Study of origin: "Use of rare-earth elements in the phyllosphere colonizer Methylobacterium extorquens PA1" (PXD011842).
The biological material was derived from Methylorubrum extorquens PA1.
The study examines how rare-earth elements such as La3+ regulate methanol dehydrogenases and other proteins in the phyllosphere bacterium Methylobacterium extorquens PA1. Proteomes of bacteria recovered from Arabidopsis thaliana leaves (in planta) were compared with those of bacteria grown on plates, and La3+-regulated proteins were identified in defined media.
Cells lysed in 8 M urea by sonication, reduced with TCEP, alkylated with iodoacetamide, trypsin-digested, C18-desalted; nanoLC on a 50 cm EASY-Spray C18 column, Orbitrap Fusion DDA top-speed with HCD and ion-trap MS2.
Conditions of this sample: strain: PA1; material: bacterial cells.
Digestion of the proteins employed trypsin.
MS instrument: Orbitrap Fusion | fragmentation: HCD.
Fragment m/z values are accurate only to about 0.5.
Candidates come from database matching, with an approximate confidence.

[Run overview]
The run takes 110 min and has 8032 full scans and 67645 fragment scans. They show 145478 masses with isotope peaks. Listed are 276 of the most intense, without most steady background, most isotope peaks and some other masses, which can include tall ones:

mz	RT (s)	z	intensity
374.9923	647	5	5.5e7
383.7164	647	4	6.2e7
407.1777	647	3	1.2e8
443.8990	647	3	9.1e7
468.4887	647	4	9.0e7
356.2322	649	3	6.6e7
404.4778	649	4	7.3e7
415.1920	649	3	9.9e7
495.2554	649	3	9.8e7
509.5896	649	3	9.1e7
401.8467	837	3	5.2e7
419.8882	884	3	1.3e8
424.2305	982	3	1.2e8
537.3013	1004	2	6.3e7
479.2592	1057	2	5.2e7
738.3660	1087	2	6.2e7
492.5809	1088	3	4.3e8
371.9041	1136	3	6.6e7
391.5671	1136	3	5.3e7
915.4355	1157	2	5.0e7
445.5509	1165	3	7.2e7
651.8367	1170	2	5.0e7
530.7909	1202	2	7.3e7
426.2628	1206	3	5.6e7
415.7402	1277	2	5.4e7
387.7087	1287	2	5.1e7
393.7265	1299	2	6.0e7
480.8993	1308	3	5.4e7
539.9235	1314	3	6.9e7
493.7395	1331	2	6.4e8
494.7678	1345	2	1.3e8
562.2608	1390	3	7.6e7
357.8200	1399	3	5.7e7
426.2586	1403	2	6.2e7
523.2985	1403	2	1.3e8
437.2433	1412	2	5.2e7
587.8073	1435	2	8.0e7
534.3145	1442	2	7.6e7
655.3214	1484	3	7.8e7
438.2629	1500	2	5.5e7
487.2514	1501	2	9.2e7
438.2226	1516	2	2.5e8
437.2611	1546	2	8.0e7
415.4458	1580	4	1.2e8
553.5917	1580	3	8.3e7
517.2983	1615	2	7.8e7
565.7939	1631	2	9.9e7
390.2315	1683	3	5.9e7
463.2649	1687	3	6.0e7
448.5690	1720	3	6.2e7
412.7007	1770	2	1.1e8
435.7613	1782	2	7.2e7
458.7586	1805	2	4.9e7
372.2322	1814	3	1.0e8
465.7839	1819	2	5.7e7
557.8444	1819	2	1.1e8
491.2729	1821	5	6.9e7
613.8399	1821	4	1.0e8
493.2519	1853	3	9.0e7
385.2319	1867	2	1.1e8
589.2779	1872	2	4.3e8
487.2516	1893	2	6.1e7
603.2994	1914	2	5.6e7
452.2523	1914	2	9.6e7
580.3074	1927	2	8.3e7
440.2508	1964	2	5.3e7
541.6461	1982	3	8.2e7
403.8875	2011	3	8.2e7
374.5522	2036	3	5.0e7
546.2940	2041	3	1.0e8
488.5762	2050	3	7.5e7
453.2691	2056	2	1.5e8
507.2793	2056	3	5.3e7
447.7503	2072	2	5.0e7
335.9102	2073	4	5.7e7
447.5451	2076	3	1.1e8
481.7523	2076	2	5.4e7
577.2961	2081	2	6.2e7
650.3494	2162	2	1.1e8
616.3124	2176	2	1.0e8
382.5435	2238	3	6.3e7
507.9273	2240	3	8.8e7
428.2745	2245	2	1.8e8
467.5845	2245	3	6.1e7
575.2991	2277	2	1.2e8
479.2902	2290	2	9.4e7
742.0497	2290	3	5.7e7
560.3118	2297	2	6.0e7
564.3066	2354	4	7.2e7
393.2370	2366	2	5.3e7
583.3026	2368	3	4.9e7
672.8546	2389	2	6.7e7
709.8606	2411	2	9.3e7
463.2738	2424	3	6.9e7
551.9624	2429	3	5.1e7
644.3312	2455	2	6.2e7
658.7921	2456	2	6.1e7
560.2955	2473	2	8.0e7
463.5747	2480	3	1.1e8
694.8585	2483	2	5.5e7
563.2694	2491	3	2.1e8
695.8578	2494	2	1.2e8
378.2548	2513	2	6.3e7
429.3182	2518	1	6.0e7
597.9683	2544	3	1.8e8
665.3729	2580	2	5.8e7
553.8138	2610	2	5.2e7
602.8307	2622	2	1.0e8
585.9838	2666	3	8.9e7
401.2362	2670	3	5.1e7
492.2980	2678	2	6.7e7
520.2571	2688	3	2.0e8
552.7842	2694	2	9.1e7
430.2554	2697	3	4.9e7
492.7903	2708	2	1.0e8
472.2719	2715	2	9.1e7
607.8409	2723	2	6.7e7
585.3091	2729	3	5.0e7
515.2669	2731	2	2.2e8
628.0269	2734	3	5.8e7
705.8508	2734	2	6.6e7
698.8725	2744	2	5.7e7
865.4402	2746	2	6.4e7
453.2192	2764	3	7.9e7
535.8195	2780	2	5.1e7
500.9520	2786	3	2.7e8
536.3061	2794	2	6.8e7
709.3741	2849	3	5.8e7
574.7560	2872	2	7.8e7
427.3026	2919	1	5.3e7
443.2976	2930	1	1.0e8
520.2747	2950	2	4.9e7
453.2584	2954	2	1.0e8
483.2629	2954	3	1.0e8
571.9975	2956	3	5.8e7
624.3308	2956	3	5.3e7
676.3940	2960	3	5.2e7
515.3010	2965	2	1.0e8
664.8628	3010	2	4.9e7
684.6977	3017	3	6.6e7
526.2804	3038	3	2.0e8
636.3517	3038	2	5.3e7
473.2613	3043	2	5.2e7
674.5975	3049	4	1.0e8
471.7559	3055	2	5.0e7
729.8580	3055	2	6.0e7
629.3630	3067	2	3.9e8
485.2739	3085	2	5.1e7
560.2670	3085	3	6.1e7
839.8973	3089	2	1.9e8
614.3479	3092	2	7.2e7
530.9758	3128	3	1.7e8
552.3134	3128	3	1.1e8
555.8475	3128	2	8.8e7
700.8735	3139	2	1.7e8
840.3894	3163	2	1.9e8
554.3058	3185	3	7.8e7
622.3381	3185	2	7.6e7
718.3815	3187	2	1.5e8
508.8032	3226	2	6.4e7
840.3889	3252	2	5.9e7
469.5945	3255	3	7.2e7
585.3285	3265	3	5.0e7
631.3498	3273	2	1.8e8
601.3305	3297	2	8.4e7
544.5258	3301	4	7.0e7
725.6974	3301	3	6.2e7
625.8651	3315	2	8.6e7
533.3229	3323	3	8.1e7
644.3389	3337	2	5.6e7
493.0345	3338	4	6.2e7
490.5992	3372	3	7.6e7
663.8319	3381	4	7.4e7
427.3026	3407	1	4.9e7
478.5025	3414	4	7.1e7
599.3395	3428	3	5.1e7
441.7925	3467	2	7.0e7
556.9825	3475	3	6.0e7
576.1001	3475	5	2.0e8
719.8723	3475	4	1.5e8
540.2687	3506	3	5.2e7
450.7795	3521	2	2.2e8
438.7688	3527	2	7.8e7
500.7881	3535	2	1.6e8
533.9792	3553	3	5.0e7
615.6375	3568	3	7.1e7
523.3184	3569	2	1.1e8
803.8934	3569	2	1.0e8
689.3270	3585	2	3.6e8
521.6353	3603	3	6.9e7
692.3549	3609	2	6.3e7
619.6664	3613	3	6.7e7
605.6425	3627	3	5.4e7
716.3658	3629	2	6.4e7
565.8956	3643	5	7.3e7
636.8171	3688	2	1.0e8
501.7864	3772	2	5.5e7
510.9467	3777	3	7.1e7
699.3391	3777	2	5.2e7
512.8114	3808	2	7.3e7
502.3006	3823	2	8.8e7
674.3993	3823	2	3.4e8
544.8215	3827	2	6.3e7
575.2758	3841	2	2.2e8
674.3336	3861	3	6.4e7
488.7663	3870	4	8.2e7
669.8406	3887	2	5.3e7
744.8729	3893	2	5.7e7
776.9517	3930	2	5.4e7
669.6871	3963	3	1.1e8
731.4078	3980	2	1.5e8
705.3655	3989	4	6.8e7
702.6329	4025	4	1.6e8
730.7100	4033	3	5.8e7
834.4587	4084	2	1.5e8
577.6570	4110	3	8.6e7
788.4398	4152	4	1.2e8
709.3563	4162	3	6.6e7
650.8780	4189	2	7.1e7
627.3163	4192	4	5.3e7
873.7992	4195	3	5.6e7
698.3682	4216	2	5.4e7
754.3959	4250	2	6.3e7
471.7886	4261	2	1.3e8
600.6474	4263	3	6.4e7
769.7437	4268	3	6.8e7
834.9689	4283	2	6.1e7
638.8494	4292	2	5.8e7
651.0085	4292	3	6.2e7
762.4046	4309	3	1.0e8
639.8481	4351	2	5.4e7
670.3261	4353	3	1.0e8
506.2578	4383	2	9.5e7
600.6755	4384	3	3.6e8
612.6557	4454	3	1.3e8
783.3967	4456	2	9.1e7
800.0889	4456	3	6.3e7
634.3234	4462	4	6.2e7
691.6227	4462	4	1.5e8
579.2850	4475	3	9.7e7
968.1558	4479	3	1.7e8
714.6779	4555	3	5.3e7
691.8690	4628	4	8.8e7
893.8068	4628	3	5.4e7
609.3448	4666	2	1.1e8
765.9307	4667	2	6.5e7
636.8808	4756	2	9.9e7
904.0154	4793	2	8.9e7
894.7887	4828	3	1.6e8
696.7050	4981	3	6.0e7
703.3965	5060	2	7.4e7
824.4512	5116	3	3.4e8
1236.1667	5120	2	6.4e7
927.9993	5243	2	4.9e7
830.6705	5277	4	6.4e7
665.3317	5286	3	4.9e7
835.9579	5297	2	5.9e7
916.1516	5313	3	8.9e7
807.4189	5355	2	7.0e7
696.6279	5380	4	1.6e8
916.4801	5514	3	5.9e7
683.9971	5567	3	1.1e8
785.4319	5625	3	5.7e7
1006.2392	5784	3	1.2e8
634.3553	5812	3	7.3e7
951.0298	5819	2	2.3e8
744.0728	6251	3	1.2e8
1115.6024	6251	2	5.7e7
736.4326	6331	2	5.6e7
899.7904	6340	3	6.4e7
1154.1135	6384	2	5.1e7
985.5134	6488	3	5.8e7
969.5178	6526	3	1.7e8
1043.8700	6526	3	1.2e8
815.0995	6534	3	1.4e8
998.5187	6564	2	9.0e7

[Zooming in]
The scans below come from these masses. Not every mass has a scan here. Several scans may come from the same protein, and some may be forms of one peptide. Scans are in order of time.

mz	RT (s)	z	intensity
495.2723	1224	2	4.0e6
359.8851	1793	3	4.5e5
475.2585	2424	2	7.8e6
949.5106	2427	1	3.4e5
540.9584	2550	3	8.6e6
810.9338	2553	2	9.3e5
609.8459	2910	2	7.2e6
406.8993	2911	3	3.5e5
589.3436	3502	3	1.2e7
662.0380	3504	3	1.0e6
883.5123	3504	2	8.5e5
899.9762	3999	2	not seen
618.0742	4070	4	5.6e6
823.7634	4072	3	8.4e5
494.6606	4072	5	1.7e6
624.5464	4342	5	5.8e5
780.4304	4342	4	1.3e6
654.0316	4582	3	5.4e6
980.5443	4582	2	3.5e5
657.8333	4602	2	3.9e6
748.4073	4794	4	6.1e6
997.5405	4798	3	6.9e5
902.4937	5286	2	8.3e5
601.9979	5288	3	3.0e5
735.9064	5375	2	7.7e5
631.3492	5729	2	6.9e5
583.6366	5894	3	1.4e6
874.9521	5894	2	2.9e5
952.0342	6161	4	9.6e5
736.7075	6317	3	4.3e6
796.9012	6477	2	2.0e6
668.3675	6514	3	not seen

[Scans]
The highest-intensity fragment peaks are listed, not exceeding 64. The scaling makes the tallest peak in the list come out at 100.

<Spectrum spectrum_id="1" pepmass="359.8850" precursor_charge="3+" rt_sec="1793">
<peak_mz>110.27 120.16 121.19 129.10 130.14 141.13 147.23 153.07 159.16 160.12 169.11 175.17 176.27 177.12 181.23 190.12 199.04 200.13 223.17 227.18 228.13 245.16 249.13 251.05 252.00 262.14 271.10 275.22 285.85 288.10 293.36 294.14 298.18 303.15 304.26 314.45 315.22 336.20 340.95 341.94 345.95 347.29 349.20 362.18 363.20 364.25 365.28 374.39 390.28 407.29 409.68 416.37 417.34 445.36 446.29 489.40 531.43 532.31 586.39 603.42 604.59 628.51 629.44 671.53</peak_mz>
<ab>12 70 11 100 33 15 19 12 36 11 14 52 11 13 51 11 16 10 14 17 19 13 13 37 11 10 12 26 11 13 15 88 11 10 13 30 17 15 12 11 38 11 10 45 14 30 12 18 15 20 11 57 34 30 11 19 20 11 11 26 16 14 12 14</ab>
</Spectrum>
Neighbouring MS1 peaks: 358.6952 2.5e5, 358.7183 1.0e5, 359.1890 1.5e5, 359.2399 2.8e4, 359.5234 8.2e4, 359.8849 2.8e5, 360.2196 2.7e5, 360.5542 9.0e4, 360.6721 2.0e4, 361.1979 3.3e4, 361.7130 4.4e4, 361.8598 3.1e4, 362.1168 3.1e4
Fragment ions:
m/z 147.23: y1
m/z 275.22: y2
m/z 374.39: y3
m/z 445.36: y4
m/z 223.17: y4^2
m/z 671.53: y6
m/z 336.20: y6^2
m/z 181.23: b1
m/z 294.14: b2
m/z 407.29: b3
m/z 129.10: y1-18
m/z 153.07: a1
m/z 110.27: imm(H)
m/z 446.29: y4 M+1
Call: [Carbamyl]-HLIPEAVKK 0.75; alternatively other 0.25

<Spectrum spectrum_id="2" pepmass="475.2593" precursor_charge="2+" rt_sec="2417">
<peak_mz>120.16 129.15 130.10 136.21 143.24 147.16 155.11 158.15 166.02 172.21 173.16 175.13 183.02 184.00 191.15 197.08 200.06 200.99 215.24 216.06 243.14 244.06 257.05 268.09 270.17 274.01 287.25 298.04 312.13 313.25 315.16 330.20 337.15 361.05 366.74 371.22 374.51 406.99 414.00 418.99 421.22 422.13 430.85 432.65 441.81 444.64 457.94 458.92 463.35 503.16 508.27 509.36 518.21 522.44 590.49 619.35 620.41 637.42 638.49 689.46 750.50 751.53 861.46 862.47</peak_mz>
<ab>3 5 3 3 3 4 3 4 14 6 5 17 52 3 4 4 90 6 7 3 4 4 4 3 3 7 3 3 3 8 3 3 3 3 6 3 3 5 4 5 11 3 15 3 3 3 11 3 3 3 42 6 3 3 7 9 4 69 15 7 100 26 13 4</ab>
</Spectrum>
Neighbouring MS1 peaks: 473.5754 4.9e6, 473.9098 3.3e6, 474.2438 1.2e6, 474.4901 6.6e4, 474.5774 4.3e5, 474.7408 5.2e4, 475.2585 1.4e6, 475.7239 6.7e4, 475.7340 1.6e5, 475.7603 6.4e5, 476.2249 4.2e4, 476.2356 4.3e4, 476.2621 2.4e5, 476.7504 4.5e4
Fragment ions:
m/z 175.13: y1
m/z 421.22: y3
m/z 508.27: y4
m/z 637.42: y5
m/z 750.50: y6
m/z 200.06: b2
m/z 313.25: b3
m/z 158.15: y1-17
m/z 619.35: y5-18
m/z 861.46: y7-17
m/z 430.85: y7-18^2
m/z 183.02: b2-17
m/z 172.21: a2
m/z 120.16: imm(F)
m/z 422.13: y3 M+1
m/z 509.36: y4 M+1
m/z 638.49: y5 M+1
m/z 751.53: y6 M+1
m/z 862.47: y7-17 M+1
Call: AQIESFVR 0.99

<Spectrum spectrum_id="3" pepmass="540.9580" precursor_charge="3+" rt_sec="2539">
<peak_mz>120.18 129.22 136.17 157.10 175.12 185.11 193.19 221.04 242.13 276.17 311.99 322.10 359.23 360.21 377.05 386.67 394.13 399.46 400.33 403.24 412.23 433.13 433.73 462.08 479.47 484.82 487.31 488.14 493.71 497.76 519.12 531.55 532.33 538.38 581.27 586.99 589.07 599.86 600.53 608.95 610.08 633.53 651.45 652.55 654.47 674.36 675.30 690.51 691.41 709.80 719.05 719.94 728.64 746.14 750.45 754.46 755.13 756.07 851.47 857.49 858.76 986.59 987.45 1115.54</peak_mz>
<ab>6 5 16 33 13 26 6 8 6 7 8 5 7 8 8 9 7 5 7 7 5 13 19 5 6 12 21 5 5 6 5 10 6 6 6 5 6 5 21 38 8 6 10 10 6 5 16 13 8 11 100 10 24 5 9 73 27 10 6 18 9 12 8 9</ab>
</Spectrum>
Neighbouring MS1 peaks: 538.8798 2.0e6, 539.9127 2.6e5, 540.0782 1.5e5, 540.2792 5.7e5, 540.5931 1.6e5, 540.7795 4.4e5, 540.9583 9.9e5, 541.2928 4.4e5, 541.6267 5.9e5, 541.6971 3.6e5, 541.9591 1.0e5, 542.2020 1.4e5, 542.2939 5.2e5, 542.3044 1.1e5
Fragment ions:
m/z 175.12: y1
m/z 359.23: y3
m/z 487.31: y4
m/z 728.64: y6
m/z 857.49: y7
m/z 986.59: y8
m/z 493.71: y8^2
m/z 1115.54: y9
m/z 608.95: y10^2
m/z 690.51: y11^2
m/z 719.05: y12^2
m/z 754.46: y13^2
m/z 185.11: b2
m/z 242.13: b3
m/z 484.82: y8-18^2
m/z 599.86: y10-18^2
m/z 157.10: a2 or y1-18
m/z 600.53: y5 or y10-17^2
m/z 136.17: imm(Y)
m/z 488.14: y4 M+1
m/z 987.45: y8 M+1
Call: IAGYTEEEKLQIAR 0.99

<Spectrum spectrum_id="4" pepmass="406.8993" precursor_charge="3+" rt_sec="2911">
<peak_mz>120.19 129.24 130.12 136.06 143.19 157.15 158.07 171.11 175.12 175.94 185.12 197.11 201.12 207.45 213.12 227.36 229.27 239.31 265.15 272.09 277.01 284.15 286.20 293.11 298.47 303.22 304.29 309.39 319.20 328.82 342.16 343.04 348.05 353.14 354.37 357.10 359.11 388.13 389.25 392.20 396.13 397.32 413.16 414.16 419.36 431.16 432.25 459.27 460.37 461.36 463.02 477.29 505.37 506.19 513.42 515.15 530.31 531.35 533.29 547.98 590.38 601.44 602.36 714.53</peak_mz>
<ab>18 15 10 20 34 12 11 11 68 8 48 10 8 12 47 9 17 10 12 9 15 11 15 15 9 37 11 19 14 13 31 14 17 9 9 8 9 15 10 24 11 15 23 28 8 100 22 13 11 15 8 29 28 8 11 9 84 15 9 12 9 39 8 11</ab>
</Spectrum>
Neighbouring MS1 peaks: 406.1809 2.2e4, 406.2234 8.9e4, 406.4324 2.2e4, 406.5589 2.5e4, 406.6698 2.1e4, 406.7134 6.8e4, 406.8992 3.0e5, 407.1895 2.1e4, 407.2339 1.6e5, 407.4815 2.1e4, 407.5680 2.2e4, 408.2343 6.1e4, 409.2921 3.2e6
Fragment ions:
m/z 175.12: y1
m/z 303.22: y2
m/z 431.16: y3
m/z 530.31: y4
m/z 601.44: y5
m/z 213.12: b2
m/z 342.16: b3
m/z 505.37: b4
m/z 157.15: y1-18
m/z 286.20: y2-17
m/z 185.12: a2
m/z 477.29: a4
m/z 136.06: imm(Y)
m/z 432.25: y3 M+1
m/z 506.19: b4 M+1
m/z 531.35: y4 M+1
m/z 602.36: y5 M+1
Call: IVEYLAVQQR 0.99

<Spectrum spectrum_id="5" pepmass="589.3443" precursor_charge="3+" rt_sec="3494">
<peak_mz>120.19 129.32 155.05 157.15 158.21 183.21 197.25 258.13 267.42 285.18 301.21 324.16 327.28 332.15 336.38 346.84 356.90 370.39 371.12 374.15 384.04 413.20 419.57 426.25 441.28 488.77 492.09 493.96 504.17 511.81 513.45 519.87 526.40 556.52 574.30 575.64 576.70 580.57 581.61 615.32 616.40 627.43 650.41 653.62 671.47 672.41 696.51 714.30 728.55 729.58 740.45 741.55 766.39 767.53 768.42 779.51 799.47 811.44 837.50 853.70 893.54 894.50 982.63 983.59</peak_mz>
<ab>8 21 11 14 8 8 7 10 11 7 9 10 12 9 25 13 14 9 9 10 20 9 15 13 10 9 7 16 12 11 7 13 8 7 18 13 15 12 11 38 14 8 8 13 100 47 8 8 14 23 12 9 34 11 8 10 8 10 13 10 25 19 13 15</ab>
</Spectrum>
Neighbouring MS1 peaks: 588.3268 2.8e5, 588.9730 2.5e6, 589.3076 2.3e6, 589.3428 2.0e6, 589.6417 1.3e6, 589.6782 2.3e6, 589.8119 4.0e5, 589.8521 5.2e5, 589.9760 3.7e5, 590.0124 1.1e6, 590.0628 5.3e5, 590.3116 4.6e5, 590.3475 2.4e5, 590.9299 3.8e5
Fragment ions:
m/z 374.15: y3
m/z 574.30: y5
m/z 671.47: y6
m/z 336.38: y6^2
m/z 627.43: b6
m/z 740.45: b7
m/z 853.70: b8
m/z 982.63: b9
m/z 492.09: b9^2
m/z 285.18: y2-18
m/z 157.15: a2 or y1-18
m/z 672.41: y6 M+1
Call: IADKQAILEIPTVAQR 0.99

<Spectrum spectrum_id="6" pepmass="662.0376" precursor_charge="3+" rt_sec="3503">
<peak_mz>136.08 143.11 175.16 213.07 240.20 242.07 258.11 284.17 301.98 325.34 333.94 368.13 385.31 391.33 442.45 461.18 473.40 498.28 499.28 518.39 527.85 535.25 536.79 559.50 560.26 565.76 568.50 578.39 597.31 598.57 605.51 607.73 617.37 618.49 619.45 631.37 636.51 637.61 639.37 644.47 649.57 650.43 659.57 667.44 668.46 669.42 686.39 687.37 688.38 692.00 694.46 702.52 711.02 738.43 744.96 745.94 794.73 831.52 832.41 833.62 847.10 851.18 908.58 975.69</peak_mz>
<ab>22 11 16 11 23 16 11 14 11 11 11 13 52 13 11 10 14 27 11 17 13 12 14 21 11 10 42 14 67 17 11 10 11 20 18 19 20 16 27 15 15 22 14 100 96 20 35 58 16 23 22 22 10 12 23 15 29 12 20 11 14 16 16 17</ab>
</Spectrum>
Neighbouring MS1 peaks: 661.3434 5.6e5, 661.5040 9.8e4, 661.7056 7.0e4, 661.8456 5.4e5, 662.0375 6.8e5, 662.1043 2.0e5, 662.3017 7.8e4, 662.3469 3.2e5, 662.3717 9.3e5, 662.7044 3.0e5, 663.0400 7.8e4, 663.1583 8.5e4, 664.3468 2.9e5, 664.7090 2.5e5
Fragment ions:
m/z 175.16: y1
m/z 385.31: y3
m/z 498.28: y4
m/z 597.31: y5
m/z 831.52: y7
m/z 975.69: y9
m/z 659.57: y13^2
m/z 667.44: b6
m/z 908.58: b9
m/z 694.46: b14^2
m/z 568.50: b5 or b12-18^2
m/z 136.08: imm(Y)
m/z 499.28: y4 M+1
Call: SRQPVVPGSTGSYAVLPLR 0.99

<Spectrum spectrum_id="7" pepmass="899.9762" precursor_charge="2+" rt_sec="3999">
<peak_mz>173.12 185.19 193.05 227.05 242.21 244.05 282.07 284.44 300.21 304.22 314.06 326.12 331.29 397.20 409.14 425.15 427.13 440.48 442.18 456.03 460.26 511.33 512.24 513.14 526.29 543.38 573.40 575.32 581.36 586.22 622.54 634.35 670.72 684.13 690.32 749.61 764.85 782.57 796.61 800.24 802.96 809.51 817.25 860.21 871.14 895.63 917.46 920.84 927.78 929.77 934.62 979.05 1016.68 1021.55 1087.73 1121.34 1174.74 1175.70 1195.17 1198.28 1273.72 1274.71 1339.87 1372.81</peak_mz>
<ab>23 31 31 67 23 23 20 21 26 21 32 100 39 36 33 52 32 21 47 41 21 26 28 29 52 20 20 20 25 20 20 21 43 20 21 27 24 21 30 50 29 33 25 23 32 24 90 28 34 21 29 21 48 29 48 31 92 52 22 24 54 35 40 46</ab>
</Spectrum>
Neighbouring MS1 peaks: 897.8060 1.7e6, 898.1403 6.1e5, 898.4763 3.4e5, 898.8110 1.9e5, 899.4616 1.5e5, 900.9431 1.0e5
Fragment ions:
m/z 331.29: y3
m/z 460.26: y4
m/z 575.32: y5
m/z 917.46: y8
m/z 1016.68: y9
m/z 1087.73: y10
m/z 1174.74: y11
m/z 1273.72: y12
m/z 1372.81: y13
m/z 800.24: y15^2
m/z 427.13: b4
m/z 526.29: b5
m/z 1339.87: b13
m/z 409.14: b4-18
m/z 173.12: a2
m/z 1175.70: y11 M+1
m/z 1274.71: y12 M+1
Call: ISPEVVSAVTQIDEPSK 0.99

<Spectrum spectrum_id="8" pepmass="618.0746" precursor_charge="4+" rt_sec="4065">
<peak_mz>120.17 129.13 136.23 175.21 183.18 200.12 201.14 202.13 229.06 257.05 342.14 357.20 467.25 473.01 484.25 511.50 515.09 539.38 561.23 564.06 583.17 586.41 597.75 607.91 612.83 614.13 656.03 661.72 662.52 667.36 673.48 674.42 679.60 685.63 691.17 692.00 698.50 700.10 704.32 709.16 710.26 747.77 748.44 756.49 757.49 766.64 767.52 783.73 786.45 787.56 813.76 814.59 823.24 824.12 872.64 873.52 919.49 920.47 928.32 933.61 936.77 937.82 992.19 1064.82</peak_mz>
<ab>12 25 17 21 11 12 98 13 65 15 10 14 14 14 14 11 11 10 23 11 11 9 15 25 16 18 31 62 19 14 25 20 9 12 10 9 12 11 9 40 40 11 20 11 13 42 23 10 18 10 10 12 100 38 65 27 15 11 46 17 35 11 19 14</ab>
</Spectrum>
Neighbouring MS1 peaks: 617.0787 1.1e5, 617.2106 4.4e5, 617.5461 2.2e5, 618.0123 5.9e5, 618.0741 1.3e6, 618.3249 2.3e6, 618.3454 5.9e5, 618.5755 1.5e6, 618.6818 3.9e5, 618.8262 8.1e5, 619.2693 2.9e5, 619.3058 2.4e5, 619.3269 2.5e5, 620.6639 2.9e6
Fragment ions:
m/z 175.21: y1
m/z 539.38: y9^2
m/z 607.91: y10^2
m/z 709.16: y12^2
m/z 766.64: y13^2
m/z 511.50: y13^3
m/z 823.24: y14^2
m/z 872.64: y15^2
m/z 936.77: y16^2
m/z 1064.82: y19^2
m/z 710.26: y19^3
m/z 229.06: b2
m/z 342.14: b3
m/z 201.14: a2
m/z 120.17: imm(F)
Call: DLLGAQQVLDSDHFGLDKVKDR 0.99

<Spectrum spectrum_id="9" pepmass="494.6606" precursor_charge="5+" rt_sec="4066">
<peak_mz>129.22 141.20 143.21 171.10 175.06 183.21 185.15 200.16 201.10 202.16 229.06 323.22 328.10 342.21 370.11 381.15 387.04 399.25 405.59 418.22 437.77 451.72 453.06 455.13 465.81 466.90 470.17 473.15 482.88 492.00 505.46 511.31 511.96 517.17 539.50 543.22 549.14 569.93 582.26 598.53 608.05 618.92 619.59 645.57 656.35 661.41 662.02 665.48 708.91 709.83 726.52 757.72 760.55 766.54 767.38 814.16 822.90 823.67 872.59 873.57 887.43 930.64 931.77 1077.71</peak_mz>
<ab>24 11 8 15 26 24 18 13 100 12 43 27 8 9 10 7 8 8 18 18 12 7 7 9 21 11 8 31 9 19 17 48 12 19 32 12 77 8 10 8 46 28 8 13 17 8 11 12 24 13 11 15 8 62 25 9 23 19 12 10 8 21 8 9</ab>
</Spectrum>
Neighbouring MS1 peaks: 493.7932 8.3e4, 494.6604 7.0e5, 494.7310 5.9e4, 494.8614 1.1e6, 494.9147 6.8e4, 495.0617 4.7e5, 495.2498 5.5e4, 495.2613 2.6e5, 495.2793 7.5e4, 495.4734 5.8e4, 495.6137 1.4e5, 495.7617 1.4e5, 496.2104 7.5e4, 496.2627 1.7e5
Same neutral mass as scan 8, in a different charge state and at about the same time. Recurring here: scan 8's y1, y9^2, y10^2, y12^2, y13^2, y13^3, y14^2 and y15^2.
Fragment ions:
m/z 175.06: y1
m/z 418.22: y3
m/z 517.17: y4
m/z 323.22: y5^2
m/z 760.55: y6
m/z 930.64: y8
m/z 465.81: y8^2
m/z 539.50: y9^2
m/z 608.05: y10^2
m/z 665.48: y11^2
m/z 708.91: y12^2
m/z 473.15: y12^3
m/z 766.54: y13^2
m/z 511.31: y13^3
m/z 822.90: y14^2
m/z 549.14: y14^3
m/z 872.59: y15^2
m/z 582.26: y15^3
m/z 229.06: b2
m/z 342.21: b3
m/z 399.25: b4
m/z 470.17: b5
m/z 381.15: b4-18
m/z 201.10: a2
m/z 931.77: y8 M+1
Call: DLLGAQQVLDSDHFGLDKVKDR 0.99

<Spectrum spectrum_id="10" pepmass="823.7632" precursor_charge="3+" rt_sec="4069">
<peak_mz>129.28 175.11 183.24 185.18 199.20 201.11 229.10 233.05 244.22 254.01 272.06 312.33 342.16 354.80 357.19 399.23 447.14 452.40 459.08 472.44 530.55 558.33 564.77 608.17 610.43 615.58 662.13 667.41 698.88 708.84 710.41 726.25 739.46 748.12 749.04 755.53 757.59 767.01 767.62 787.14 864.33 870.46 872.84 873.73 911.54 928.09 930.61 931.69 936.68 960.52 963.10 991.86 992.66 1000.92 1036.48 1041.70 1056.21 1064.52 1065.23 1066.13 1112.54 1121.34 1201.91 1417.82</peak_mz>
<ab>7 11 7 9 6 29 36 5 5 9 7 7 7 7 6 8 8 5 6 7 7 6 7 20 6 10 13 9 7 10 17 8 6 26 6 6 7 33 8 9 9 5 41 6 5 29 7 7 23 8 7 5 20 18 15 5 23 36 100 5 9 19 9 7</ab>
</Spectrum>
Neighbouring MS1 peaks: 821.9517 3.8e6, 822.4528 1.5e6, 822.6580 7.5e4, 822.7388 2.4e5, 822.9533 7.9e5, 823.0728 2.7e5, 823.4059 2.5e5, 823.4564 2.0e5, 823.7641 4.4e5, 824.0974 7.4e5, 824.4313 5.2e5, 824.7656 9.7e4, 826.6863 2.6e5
The same neutral mass as scan 9, in a different charge state and at about the same time. The peaks in common include scan 9's b2, b3, b4, y1, y8, y10^2, y12^2 and y15^2.
Fragment ions:
m/z 175.11: y1
m/z 930.61: y8
m/z 608.17: y10^2
m/z 708.84: y12^2
m/z 872.84: y15^2
m/z 936.68: y16^2
m/z 1000.92: y17^2
m/z 667.41: y17^3
m/z 1064.52: y19^2
m/z 710.41: y19^3
m/z 1121.34: y20^2
m/z 748.12: y20^3
m/z 229.10: b2
m/z 342.16: b3
m/z 399.23: b4
m/z 726.25: b7
m/z 272.06: y2-18
m/z 452.40: b5-18
m/z 201.11: a2
m/z 1036.48: b10-17 or y18^2
Call: DLLGAQQVLDSDHFGLDKVKDR 0.99

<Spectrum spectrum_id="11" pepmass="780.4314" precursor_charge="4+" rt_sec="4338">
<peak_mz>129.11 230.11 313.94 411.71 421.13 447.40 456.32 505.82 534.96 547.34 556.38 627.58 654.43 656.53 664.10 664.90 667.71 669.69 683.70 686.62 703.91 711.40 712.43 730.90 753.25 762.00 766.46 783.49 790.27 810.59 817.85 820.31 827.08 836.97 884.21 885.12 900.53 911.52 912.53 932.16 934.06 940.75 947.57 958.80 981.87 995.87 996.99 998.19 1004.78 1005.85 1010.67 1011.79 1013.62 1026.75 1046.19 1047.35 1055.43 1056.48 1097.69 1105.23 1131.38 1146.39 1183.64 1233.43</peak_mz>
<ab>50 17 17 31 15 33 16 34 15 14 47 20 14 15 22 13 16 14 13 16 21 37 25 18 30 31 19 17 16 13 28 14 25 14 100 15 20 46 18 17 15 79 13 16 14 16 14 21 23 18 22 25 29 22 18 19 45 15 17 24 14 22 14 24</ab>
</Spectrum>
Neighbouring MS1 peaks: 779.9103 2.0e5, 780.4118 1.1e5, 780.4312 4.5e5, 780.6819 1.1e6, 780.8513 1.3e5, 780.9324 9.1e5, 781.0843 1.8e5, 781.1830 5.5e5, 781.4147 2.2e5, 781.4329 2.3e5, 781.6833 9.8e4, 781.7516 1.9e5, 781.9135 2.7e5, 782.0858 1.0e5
Fragment ions:
m/z 654.43: y6
m/z 711.40: y7
m/z 810.59: y8
m/z 1097.69: y11
m/z 762.00: y15^2
m/z 884.21: y17^2
m/z 940.75: y18^2
m/z 627.58: y18^3
m/z 1004.78: y19^2
m/z 1055.43: y20^2
m/z 1183.64: y23^2
m/z 1010.67: b10
m/z 505.82: b10^2
m/z 556.38: b11^2
m/z 1011.79: b19^2
m/z 1047.35: b20^2
m/z 958.80: b28^3
m/z 129.11: y1-18
m/z 1046.19: y20-18^2
m/z 456.32: b9^2 or y9^2
m/z 911.52: y9 or b9
m/z 1233.43: y24^2 or b24^2
Call: KISPEVVSAVTQIDEPSKLADTVGSHLAVK 0.99

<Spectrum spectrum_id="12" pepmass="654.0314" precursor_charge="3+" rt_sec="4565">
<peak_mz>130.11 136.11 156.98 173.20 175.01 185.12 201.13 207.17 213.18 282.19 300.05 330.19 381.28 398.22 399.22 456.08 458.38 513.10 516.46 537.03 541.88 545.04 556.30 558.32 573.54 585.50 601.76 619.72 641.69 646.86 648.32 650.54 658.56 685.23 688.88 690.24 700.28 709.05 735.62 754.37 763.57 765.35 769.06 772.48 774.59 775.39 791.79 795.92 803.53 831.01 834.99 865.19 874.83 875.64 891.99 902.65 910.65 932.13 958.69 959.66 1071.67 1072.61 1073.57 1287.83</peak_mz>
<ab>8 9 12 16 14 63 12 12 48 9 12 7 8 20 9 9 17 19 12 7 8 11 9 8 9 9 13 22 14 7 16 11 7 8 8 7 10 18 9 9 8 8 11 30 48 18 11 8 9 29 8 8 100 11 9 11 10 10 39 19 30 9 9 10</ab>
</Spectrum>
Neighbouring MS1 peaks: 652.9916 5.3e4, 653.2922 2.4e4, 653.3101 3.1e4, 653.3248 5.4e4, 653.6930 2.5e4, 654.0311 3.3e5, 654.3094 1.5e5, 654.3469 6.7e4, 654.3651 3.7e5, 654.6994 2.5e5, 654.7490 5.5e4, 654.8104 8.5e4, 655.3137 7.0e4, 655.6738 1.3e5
Fragment ions:
m/z 175.01: y1
m/z 330.19: y5^2
m/z 772.48: y6
m/z 958.69: y8
m/z 1071.67: y9
m/z 1287.83: y11
m/z 709.05: y12^2
m/z 774.59: y13^2
m/z 831.01: y14^2
m/z 874.83: y15^2
m/z 213.18: b2
m/z 300.05: b3
m/z 282.19: b3-18
m/z 185.12: a2
m/z 765.35: b14^2 or y13-18^2
m/z 648.32: prec-18^3
m/z 959.66: y8 M+1
m/z 1072.61: y9 M+1
Call: VLSLMESEISVLQVEKR 0.99

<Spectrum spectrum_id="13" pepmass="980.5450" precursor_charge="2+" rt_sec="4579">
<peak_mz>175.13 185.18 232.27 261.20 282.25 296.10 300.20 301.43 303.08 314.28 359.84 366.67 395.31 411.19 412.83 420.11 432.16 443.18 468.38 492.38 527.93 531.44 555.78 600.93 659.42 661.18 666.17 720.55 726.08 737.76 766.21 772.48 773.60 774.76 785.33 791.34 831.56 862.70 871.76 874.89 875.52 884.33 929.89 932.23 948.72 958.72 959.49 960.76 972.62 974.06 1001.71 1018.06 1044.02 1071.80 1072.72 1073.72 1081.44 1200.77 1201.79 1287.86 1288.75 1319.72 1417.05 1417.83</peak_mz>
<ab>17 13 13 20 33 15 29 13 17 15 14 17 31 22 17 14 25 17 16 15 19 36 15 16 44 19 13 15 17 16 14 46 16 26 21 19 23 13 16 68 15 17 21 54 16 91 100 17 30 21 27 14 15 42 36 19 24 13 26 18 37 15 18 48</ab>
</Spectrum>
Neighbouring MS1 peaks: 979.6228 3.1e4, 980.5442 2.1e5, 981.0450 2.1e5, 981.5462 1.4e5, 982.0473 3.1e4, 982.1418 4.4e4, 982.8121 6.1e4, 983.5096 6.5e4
The same neutral mass as scan 12, in a different charge state and at about the same time. Recurring here: scan 12's b3, y1, y6, y8, y9, y11, y13^2 and y15^2.
Fragment ions:
m/z 175.13: y1
m/z 303.08: y2
m/z 432.16: y3
m/z 531.44: y4
m/z 659.42: y5
m/z 772.48: y6
m/z 871.76: y7
m/z 958.72: y8
m/z 1071.80: y9
m/z 1200.77: y10
m/z 600.93: y10^2
m/z 1287.86: y11
m/z 1417.05: y12
m/z 774.76: y13^2
m/z 874.89: y15^2
m/z 300.20: b3
m/z 282.25: b3-18
m/z 395.31: b4-18
m/z 185.18: a2
m/z 773.60: y6 M+1
m/z 1072.72: y9 M+1
Call: VLSLMESEISVLQVEKR 0.99

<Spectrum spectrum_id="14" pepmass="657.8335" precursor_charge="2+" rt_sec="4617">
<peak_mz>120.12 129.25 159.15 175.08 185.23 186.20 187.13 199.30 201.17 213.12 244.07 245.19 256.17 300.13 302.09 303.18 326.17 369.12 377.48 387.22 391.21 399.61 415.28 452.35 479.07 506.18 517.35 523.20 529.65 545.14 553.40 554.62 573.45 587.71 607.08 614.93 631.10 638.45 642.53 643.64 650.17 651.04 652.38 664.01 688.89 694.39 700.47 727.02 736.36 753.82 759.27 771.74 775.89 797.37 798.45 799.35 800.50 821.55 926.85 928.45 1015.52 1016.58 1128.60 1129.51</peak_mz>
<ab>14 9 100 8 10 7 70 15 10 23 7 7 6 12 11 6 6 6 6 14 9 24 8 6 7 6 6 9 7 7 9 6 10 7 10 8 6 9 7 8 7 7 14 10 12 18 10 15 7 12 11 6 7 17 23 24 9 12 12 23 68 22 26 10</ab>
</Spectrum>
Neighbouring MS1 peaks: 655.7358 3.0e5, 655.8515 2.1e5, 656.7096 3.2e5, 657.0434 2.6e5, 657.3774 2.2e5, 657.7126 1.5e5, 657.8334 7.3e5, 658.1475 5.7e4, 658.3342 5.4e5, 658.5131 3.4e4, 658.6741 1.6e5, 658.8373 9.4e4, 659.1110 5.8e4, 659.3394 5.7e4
Fragment ions:
m/z 523.20: y4
m/z 652.38: y5
m/z 799.35: y6
m/z 928.45: y7
m/z 1015.52: y8
m/z 1128.60: y9
m/z 187.13: b2
m/z 300.13: b3
m/z 387.22: b4
m/z 391.21: y3-18
m/z 506.18: y4-17
m/z 369.12: b4-18
m/z 159.15: a2
m/z 120.12: imm(F)
m/z 800.50: y6 M+1
m/z 1016.58: y8 M+1
m/z 1129.51: y9 M+1
Call: SVISEFENYVK 0.99

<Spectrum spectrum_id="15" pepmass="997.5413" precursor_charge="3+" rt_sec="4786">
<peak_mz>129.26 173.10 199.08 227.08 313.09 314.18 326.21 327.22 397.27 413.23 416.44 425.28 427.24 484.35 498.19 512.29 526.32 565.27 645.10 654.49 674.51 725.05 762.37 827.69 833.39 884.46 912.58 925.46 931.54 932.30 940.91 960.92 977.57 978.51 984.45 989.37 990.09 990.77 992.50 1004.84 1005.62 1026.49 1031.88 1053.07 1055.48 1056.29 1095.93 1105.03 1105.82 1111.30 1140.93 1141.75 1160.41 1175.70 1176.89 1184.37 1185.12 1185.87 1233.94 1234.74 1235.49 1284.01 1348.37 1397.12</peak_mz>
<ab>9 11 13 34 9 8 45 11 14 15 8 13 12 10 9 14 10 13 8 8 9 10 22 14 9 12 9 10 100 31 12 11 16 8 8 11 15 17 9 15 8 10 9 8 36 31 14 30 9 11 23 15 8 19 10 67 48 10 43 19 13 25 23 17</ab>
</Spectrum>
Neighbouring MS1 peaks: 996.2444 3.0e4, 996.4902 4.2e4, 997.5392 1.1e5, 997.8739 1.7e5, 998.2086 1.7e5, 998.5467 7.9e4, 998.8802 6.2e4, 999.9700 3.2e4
Relative to scan 11, the neutral mass is about 128.09 Da lighter. The peaks in common include scan 11's y6, y15^2, y17^2, y18^2, y19^2 and y20^2.
Fragment ions:
m/z 654.49: y6
m/z 1026.49: y10
m/z 762.37: y15^2
m/z 884.46: y17^2
m/z 940.91: y18^2
m/z 1004.84: y19^2
m/z 1055.48: y20^2
m/z 1105.03: y21^2
m/z 427.24: b4
m/z 526.32: b5
m/z 1140.93: b22^2
m/z 413.23: y4-17
m/z 173.10: a2
Call: ISPEVVSAVTQIDEPSKLADTVGSHLAVK 0.90

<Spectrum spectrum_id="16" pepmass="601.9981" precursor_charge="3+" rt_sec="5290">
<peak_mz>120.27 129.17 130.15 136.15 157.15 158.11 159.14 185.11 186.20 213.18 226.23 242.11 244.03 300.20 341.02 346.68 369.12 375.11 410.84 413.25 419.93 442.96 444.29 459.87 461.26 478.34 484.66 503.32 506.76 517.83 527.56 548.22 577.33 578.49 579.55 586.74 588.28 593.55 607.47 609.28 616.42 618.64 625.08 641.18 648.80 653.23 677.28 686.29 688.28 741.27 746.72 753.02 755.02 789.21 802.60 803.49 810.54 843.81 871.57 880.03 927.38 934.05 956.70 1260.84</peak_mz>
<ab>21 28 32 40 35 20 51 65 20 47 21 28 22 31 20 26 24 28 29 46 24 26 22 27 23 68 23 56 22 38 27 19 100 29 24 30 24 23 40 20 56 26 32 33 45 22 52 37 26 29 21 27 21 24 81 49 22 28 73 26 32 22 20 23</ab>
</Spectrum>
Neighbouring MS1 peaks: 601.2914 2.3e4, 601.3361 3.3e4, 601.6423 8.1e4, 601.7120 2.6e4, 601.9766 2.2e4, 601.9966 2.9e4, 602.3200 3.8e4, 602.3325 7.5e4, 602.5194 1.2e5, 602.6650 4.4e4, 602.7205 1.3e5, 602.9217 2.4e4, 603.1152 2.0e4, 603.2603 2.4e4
Compared with scan 12, this peptide measures about 156.10 Da lighter. The peaks in common include scan 12's b2 and b3. Shifted by that mass, divided by the ion's charge: that scan's y6 to 616.42 (y5 here), y8 to 802.60 (y7 here), y14^2 to 753.02 (y13^2 here).
Fragment ions:
m/z 375.11: y3
m/z 503.32: y4
m/z 616.42: y5
m/z 802.60: y7
m/z 1260.84: y11
m/z 753.02: y13^2
m/z 213.18: b2
m/z 300.20: b3
m/z 413.25: b4
m/z 129.17: y1-18
m/z 130.15: y1-17
m/z 185.11: a2
m/z 803.49: y7 M+1
Call: VLSLMESEISVLQVEK 0.99

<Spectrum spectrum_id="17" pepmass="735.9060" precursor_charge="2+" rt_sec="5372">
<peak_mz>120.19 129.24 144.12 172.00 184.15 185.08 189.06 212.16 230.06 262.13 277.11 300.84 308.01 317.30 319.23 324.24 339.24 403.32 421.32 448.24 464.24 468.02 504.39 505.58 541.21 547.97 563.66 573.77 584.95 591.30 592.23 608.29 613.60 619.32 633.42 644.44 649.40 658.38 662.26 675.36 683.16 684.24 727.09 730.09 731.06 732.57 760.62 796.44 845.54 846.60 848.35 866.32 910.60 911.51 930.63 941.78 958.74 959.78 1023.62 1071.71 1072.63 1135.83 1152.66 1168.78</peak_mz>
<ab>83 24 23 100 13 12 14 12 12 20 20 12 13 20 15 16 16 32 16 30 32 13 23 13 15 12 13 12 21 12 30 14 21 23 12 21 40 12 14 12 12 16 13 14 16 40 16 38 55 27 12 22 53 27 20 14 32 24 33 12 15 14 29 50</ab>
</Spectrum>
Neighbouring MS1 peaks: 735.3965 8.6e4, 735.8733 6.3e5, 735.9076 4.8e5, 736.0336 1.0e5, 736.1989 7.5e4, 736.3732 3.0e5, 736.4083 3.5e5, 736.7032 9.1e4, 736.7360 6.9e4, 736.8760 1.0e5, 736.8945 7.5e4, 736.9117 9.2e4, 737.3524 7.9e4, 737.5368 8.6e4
Fragment ions:
m/z 262.13: y2
m/z 504.39: y4
m/z 619.32: y5
m/z 732.57: y6
m/z 845.54: y7
m/z 958.74: y8
m/z 1071.71: y9
m/z 1168.78: y10
m/z 584.95: y10^2
m/z 189.06: b2
m/z 129.24: y1-18
m/z 608.29: b6-18
m/z 727.09: prec-18^2
m/z 846.60: y7 M+1
m/z 959.78: y8 M+1
Call: TSNPLILLDEIDK 0.99

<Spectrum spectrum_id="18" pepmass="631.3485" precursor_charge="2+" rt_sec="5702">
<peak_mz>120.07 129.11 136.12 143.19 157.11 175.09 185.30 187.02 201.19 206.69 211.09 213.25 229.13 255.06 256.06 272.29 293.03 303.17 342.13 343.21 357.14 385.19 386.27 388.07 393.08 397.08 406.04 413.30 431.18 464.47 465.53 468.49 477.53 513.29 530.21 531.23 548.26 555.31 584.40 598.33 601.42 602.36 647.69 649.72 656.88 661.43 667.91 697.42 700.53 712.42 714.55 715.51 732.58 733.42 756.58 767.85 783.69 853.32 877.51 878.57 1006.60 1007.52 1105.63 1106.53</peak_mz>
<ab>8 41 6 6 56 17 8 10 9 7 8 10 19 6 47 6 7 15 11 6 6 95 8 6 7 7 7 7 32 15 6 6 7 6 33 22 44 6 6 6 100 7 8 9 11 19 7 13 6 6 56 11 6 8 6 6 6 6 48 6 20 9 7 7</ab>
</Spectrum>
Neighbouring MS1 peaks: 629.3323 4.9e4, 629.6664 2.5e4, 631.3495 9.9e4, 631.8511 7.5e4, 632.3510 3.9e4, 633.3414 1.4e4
Relative to scan 4, the neutral mass is about 43.01 Da heavier. Recurring here: that scan's y1, y2, y3 and y5. Shifted by that mass: that scan's b2 to 256.06, b3 to 385.19, b4 to 548.26.
Fragment ions:
m/z 175.09: y1
m/z 303.17: y2
m/z 431.18: y3
m/z 601.42: y5
m/z 714.55: y6
m/z 877.51: y7
m/z 1006.60: y8
m/z 1105.63: y9
m/z 157.11: b1
m/z 256.06: b2
m/z 385.19: b3
m/z 548.26: b4
m/z 661.43: b5
m/z 413.30: y3-18
m/z 513.29: y4-17
m/z 584.40: y5-17
m/z 697.42: y6-17
m/z 129.11: a1
m/z 357.14: a3
m/z 530.21: y4 or b4-18
m/z 136.12: imm(Y)
m/z 386.27: b3 M+1
m/z 602.36: y5 M+1
m/z 715.51: y6 M+1
m/z 878.57: y7 M+1
m/z 1007.52: y8 M+1
Call: [Carbamyl]-IVEYLAVQQR 0.90

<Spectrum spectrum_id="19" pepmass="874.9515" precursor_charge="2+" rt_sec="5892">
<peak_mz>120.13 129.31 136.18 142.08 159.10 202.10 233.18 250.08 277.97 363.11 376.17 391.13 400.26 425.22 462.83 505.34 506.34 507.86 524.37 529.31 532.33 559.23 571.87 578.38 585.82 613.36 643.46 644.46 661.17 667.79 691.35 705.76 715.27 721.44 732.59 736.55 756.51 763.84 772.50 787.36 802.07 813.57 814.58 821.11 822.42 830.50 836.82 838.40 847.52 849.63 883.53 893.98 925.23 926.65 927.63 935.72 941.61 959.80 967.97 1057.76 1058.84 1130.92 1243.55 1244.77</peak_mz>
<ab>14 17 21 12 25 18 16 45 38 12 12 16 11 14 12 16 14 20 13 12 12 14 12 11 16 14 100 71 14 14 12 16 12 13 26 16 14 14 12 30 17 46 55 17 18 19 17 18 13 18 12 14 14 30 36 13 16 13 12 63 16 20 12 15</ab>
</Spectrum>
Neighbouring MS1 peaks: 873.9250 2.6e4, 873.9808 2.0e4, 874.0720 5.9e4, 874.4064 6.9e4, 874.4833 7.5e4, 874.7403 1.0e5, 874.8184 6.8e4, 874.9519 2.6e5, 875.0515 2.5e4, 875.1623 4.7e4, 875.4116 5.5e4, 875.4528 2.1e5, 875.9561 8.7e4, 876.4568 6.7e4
Fragment ions:
m/z 643.46: y5
m/z 756.51: y6
m/z 813.57: y7
m/z 926.65: y8
m/z 1057.76: y9
m/z 736.55: y12^2
m/z 277.97: b2
m/z 391.13: b3
m/z 250.08: a2
m/z 363.11: a3
m/z 529.31: y4-17 or y9^2
m/z 136.18: imm(Y)
m/z 159.10: imm(W)
m/z 1058.84: y9 M+1
Call: NYLDWMLGIPWGKR 0.99

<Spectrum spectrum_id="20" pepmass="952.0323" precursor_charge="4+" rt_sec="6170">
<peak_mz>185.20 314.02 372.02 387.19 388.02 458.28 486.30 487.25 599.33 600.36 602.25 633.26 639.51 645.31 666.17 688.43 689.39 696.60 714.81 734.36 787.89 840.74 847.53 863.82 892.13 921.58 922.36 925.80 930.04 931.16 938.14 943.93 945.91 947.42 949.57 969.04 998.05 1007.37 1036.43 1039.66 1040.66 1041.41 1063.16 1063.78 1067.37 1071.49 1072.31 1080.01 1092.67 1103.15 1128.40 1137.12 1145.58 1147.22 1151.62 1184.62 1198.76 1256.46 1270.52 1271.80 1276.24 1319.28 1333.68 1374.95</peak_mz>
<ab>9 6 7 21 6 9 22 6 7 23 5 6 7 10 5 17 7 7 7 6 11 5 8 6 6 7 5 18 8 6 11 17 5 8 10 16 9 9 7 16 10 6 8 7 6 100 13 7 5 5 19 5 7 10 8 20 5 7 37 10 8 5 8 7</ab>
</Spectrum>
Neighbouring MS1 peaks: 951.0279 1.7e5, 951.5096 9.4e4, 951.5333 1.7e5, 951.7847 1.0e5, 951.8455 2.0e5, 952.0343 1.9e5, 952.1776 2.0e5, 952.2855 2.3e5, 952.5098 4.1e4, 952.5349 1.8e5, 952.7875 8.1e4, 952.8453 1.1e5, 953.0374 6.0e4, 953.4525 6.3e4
Fragment ions: nothing assigned
Call: not identified

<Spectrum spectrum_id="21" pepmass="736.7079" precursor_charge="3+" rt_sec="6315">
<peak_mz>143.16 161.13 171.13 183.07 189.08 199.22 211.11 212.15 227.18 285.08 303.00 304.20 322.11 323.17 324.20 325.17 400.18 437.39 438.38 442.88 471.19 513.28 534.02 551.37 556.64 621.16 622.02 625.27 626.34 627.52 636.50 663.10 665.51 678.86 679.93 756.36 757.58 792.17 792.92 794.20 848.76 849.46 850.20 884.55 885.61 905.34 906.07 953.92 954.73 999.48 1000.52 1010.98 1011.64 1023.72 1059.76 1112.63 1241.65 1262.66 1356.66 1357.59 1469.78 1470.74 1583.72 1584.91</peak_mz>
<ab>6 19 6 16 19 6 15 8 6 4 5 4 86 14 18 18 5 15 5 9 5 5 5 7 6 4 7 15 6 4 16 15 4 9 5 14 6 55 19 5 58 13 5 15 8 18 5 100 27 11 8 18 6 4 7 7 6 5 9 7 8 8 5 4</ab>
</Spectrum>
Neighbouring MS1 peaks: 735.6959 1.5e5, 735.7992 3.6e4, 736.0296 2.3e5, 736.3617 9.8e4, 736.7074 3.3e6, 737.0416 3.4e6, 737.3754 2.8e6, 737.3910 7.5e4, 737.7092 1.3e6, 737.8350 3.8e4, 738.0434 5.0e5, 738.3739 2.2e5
Against scan 17, the neutral mass is about 737.30 Da heavier. Shared peaks include that scan's b2. Shifted by that mass, divided by the ion's charge: that scan's y2 to 999.48 (y8 here), y4 to 1241.65 (y10 here), y5 to 1356.66 (y11 here), y6 to 1469.78 (y12 here), y10^2 to 953.92 (y16^2 here).
Fragment ions:
m/z 322.11: y2
m/z 437.39: y3
m/z 625.27: y5
m/z 756.36: y6
m/z 884.55: y7
m/z 442.88: y7^2
m/z 999.48: y8
m/z 1112.63: y9
m/z 1241.65: y10
m/z 1356.66: y11
m/z 678.86: y11^2
m/z 1469.78: y12
m/z 792.17: y13^2
m/z 848.76: y14^2
m/z 905.34: y15^2
m/z 953.92: y16^2
m/z 1010.98: y17^2
m/z 189.08: b2
m/z 400.18: b4
m/z 513.28: b5
m/z 663.10: b12^2
m/z 171.13: b2-18
m/z 161.13: a2
m/z 438.38: y3 M+1
m/z 885.61: y7 M+1
m/z 1000.52: y8 M+1
m/z 1357.59: y11 M+1
m/z 1470.74: y12 M+1
Call: TSNPLILLDEIDKMGMDFR 0.99

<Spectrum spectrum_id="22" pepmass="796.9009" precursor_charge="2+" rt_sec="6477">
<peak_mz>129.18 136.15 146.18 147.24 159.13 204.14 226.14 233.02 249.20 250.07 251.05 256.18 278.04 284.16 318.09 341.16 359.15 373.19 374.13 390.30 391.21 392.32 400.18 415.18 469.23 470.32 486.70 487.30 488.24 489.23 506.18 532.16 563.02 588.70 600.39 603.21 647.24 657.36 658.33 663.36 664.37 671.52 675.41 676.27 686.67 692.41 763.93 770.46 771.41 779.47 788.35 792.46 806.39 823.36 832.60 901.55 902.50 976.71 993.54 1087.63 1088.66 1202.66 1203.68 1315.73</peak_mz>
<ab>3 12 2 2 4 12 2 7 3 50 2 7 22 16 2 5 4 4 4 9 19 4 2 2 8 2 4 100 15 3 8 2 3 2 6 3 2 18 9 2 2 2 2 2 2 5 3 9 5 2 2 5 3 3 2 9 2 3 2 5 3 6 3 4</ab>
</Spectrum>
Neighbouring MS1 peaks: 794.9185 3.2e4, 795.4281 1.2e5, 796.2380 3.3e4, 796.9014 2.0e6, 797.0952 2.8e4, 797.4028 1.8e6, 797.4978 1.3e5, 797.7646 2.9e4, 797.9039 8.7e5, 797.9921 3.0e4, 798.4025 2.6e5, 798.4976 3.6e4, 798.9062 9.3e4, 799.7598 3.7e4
Relative to scan 19, the neutral mass is about 156.10 Da lighter. The peaks in common include scan 19's b2 and b3. Moved by the same mass: scan 19's y5 to 487.30 (y4 here), y6 to 600.39 (y5 here), y7 to 657.36 (y6 here), y8 to 770.46 (y7 here), y9 to 901.55 (y8 here).
Fragment ions:
m/z 204.14: y2
m/z 390.30: y3
m/z 487.30: y4
m/z 600.39: y5
m/z 657.36: y6
m/z 770.46: y7
m/z 901.55: y8
m/z 1087.63: y9
m/z 1202.66: y10
m/z 1315.73: y11
m/z 278.04: b2
m/z 391.21: b3
m/z 506.18: b4
m/z 692.41: b5
m/z 823.36: b6
m/z 993.54: b8
m/z 129.18: y1-18
m/z 469.23: y4-18
m/z 374.13: b3-17
m/z 675.41: b5-17
m/z 806.39: b6-17
m/z 250.07: a2
m/z 664.37: a5
m/z 136.15: imm(Y)
m/z 159.13: imm(W)
m/z 392.32: b3 M+1
m/z 658.33: y6 M+1
m/z 771.41: y7 M+1
m/z 902.50: y8 M+1
Call: NYLDWMLGIPWGK 0.99

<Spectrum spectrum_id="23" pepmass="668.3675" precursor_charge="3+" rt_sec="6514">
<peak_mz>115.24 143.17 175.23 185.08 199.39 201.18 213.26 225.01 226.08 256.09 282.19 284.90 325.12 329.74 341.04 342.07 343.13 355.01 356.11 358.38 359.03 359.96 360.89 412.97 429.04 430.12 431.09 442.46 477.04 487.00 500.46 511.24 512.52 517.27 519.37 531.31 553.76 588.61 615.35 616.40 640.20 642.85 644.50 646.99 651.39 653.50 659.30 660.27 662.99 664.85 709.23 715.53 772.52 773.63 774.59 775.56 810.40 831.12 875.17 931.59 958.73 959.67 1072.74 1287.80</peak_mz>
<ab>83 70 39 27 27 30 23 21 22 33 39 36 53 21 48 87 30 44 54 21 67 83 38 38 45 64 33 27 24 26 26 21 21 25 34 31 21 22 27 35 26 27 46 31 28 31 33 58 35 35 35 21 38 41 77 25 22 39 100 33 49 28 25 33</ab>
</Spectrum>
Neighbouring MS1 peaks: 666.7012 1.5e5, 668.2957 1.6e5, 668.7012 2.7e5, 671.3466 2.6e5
Compared with scan 13, the neutral mass is about 43.01 Da heavier. Recurring here: scan 13's y1, y4, y5, y6, y8, y11 and y13^2.
Fragment ions:
m/z 175.23: y1
m/z 531.31: y4
m/z 659.30: y5
m/z 772.52: y6
m/z 958.73: y8
m/z 1287.80: y11
m/z 644.50: y11^2
m/z 430.12: y11^3
m/z 709.23: y12^2
m/z 774.59: y13^2
m/z 831.12: y14^2
m/z 143.17: b1
m/z 256.09: b2
m/z 616.40: b11^2
m/z 115.24: a1
m/z 959.67: y8 M+1
Call: [Carbamyl]-VLSLMESEISVLQVEKR 0.85; alternatively other 0.15

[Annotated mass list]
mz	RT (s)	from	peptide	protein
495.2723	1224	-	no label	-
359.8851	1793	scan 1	[Carbamyl]-HLIPEAVKK (uncertain)	lon, if the peptide is right
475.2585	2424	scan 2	AQIESFVR	lon
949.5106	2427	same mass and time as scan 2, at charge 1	AQIESFVR	lon
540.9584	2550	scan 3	IAGYTEEEKLQIAR	lon
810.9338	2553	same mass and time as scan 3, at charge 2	IAGYTEEEKLQIAR	lon
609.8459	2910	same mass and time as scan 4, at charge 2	IVEYLAVQQR	lon
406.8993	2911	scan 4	IVEYLAVQQR	lon
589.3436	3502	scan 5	IADKQAILEIPTVAQR	lon
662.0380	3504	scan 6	SRQPVVPGSTGSYAVLPLR	lon
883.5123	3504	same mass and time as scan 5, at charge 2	IADKQAILEIPTVAQR	lon
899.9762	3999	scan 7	ISPEVVSAVTQIDEPSK	lon
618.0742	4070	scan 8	DLLGAQQVLDSDHFGLDKVKDR	lon
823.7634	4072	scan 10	DLLGAQQVLDSDHFGLDKVKDR	lon
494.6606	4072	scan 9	DLLGAQQVLDSDHFGLDKVKDR	lon
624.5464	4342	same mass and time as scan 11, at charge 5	KISPEVVSAVTQIDEPSKLADTVGSHLAVK	lon
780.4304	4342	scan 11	KISPEVVSAVTQIDEPSKLADTVGSHLAVK	lon
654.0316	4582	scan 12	VLSLMESEISVLQVEKR	lon
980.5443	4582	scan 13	VLSLMESEISVLQVEKR	lon
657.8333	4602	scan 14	SVISEFENYVK	lon
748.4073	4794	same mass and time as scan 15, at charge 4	ISPEVVSAVTQIDEPSKLADTVGSHLAVK	lon
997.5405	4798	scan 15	ISPEVVSAVTQIDEPSKLADTVGSHLAVK	lon
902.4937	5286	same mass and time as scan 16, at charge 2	VLSLMESEISVLQVEK	lon
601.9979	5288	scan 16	VLSLMESEISVLQVEK	lon
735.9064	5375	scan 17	TSNPLILLDEIDK	lon
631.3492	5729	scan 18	[Carbamyl]-IVEYLAVQQR	lon
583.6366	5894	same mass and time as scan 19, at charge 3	NYLDWMLGIPWGKR	lon
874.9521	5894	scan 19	NYLDWMLGIPWGKR	lon
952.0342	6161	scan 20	no label	-
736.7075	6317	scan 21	TSNPLILLDEIDKMGMDFR	lon
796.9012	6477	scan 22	NYLDWMLGIPWGK	lon
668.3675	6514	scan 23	[Carbamyl]-VLSLMESEISVLQVEKR	lon

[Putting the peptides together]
- Scans 2, 3, 4, 5, 6, 7, 8, 9, 10, 11, 12, 13, 14, 15, 16, 17, 18, 19, 21, 22 and 23: 16 peptides of Lon protease (lon, A0AAX3WQH4, Methylorubrum extorquens). These scans cover residues 6-24, 105-112, 140-150, 154-199, 203-219, 299-312, 318-349, 421-439 and 496-509 of its 806 residues. Scan 1 may belong here too.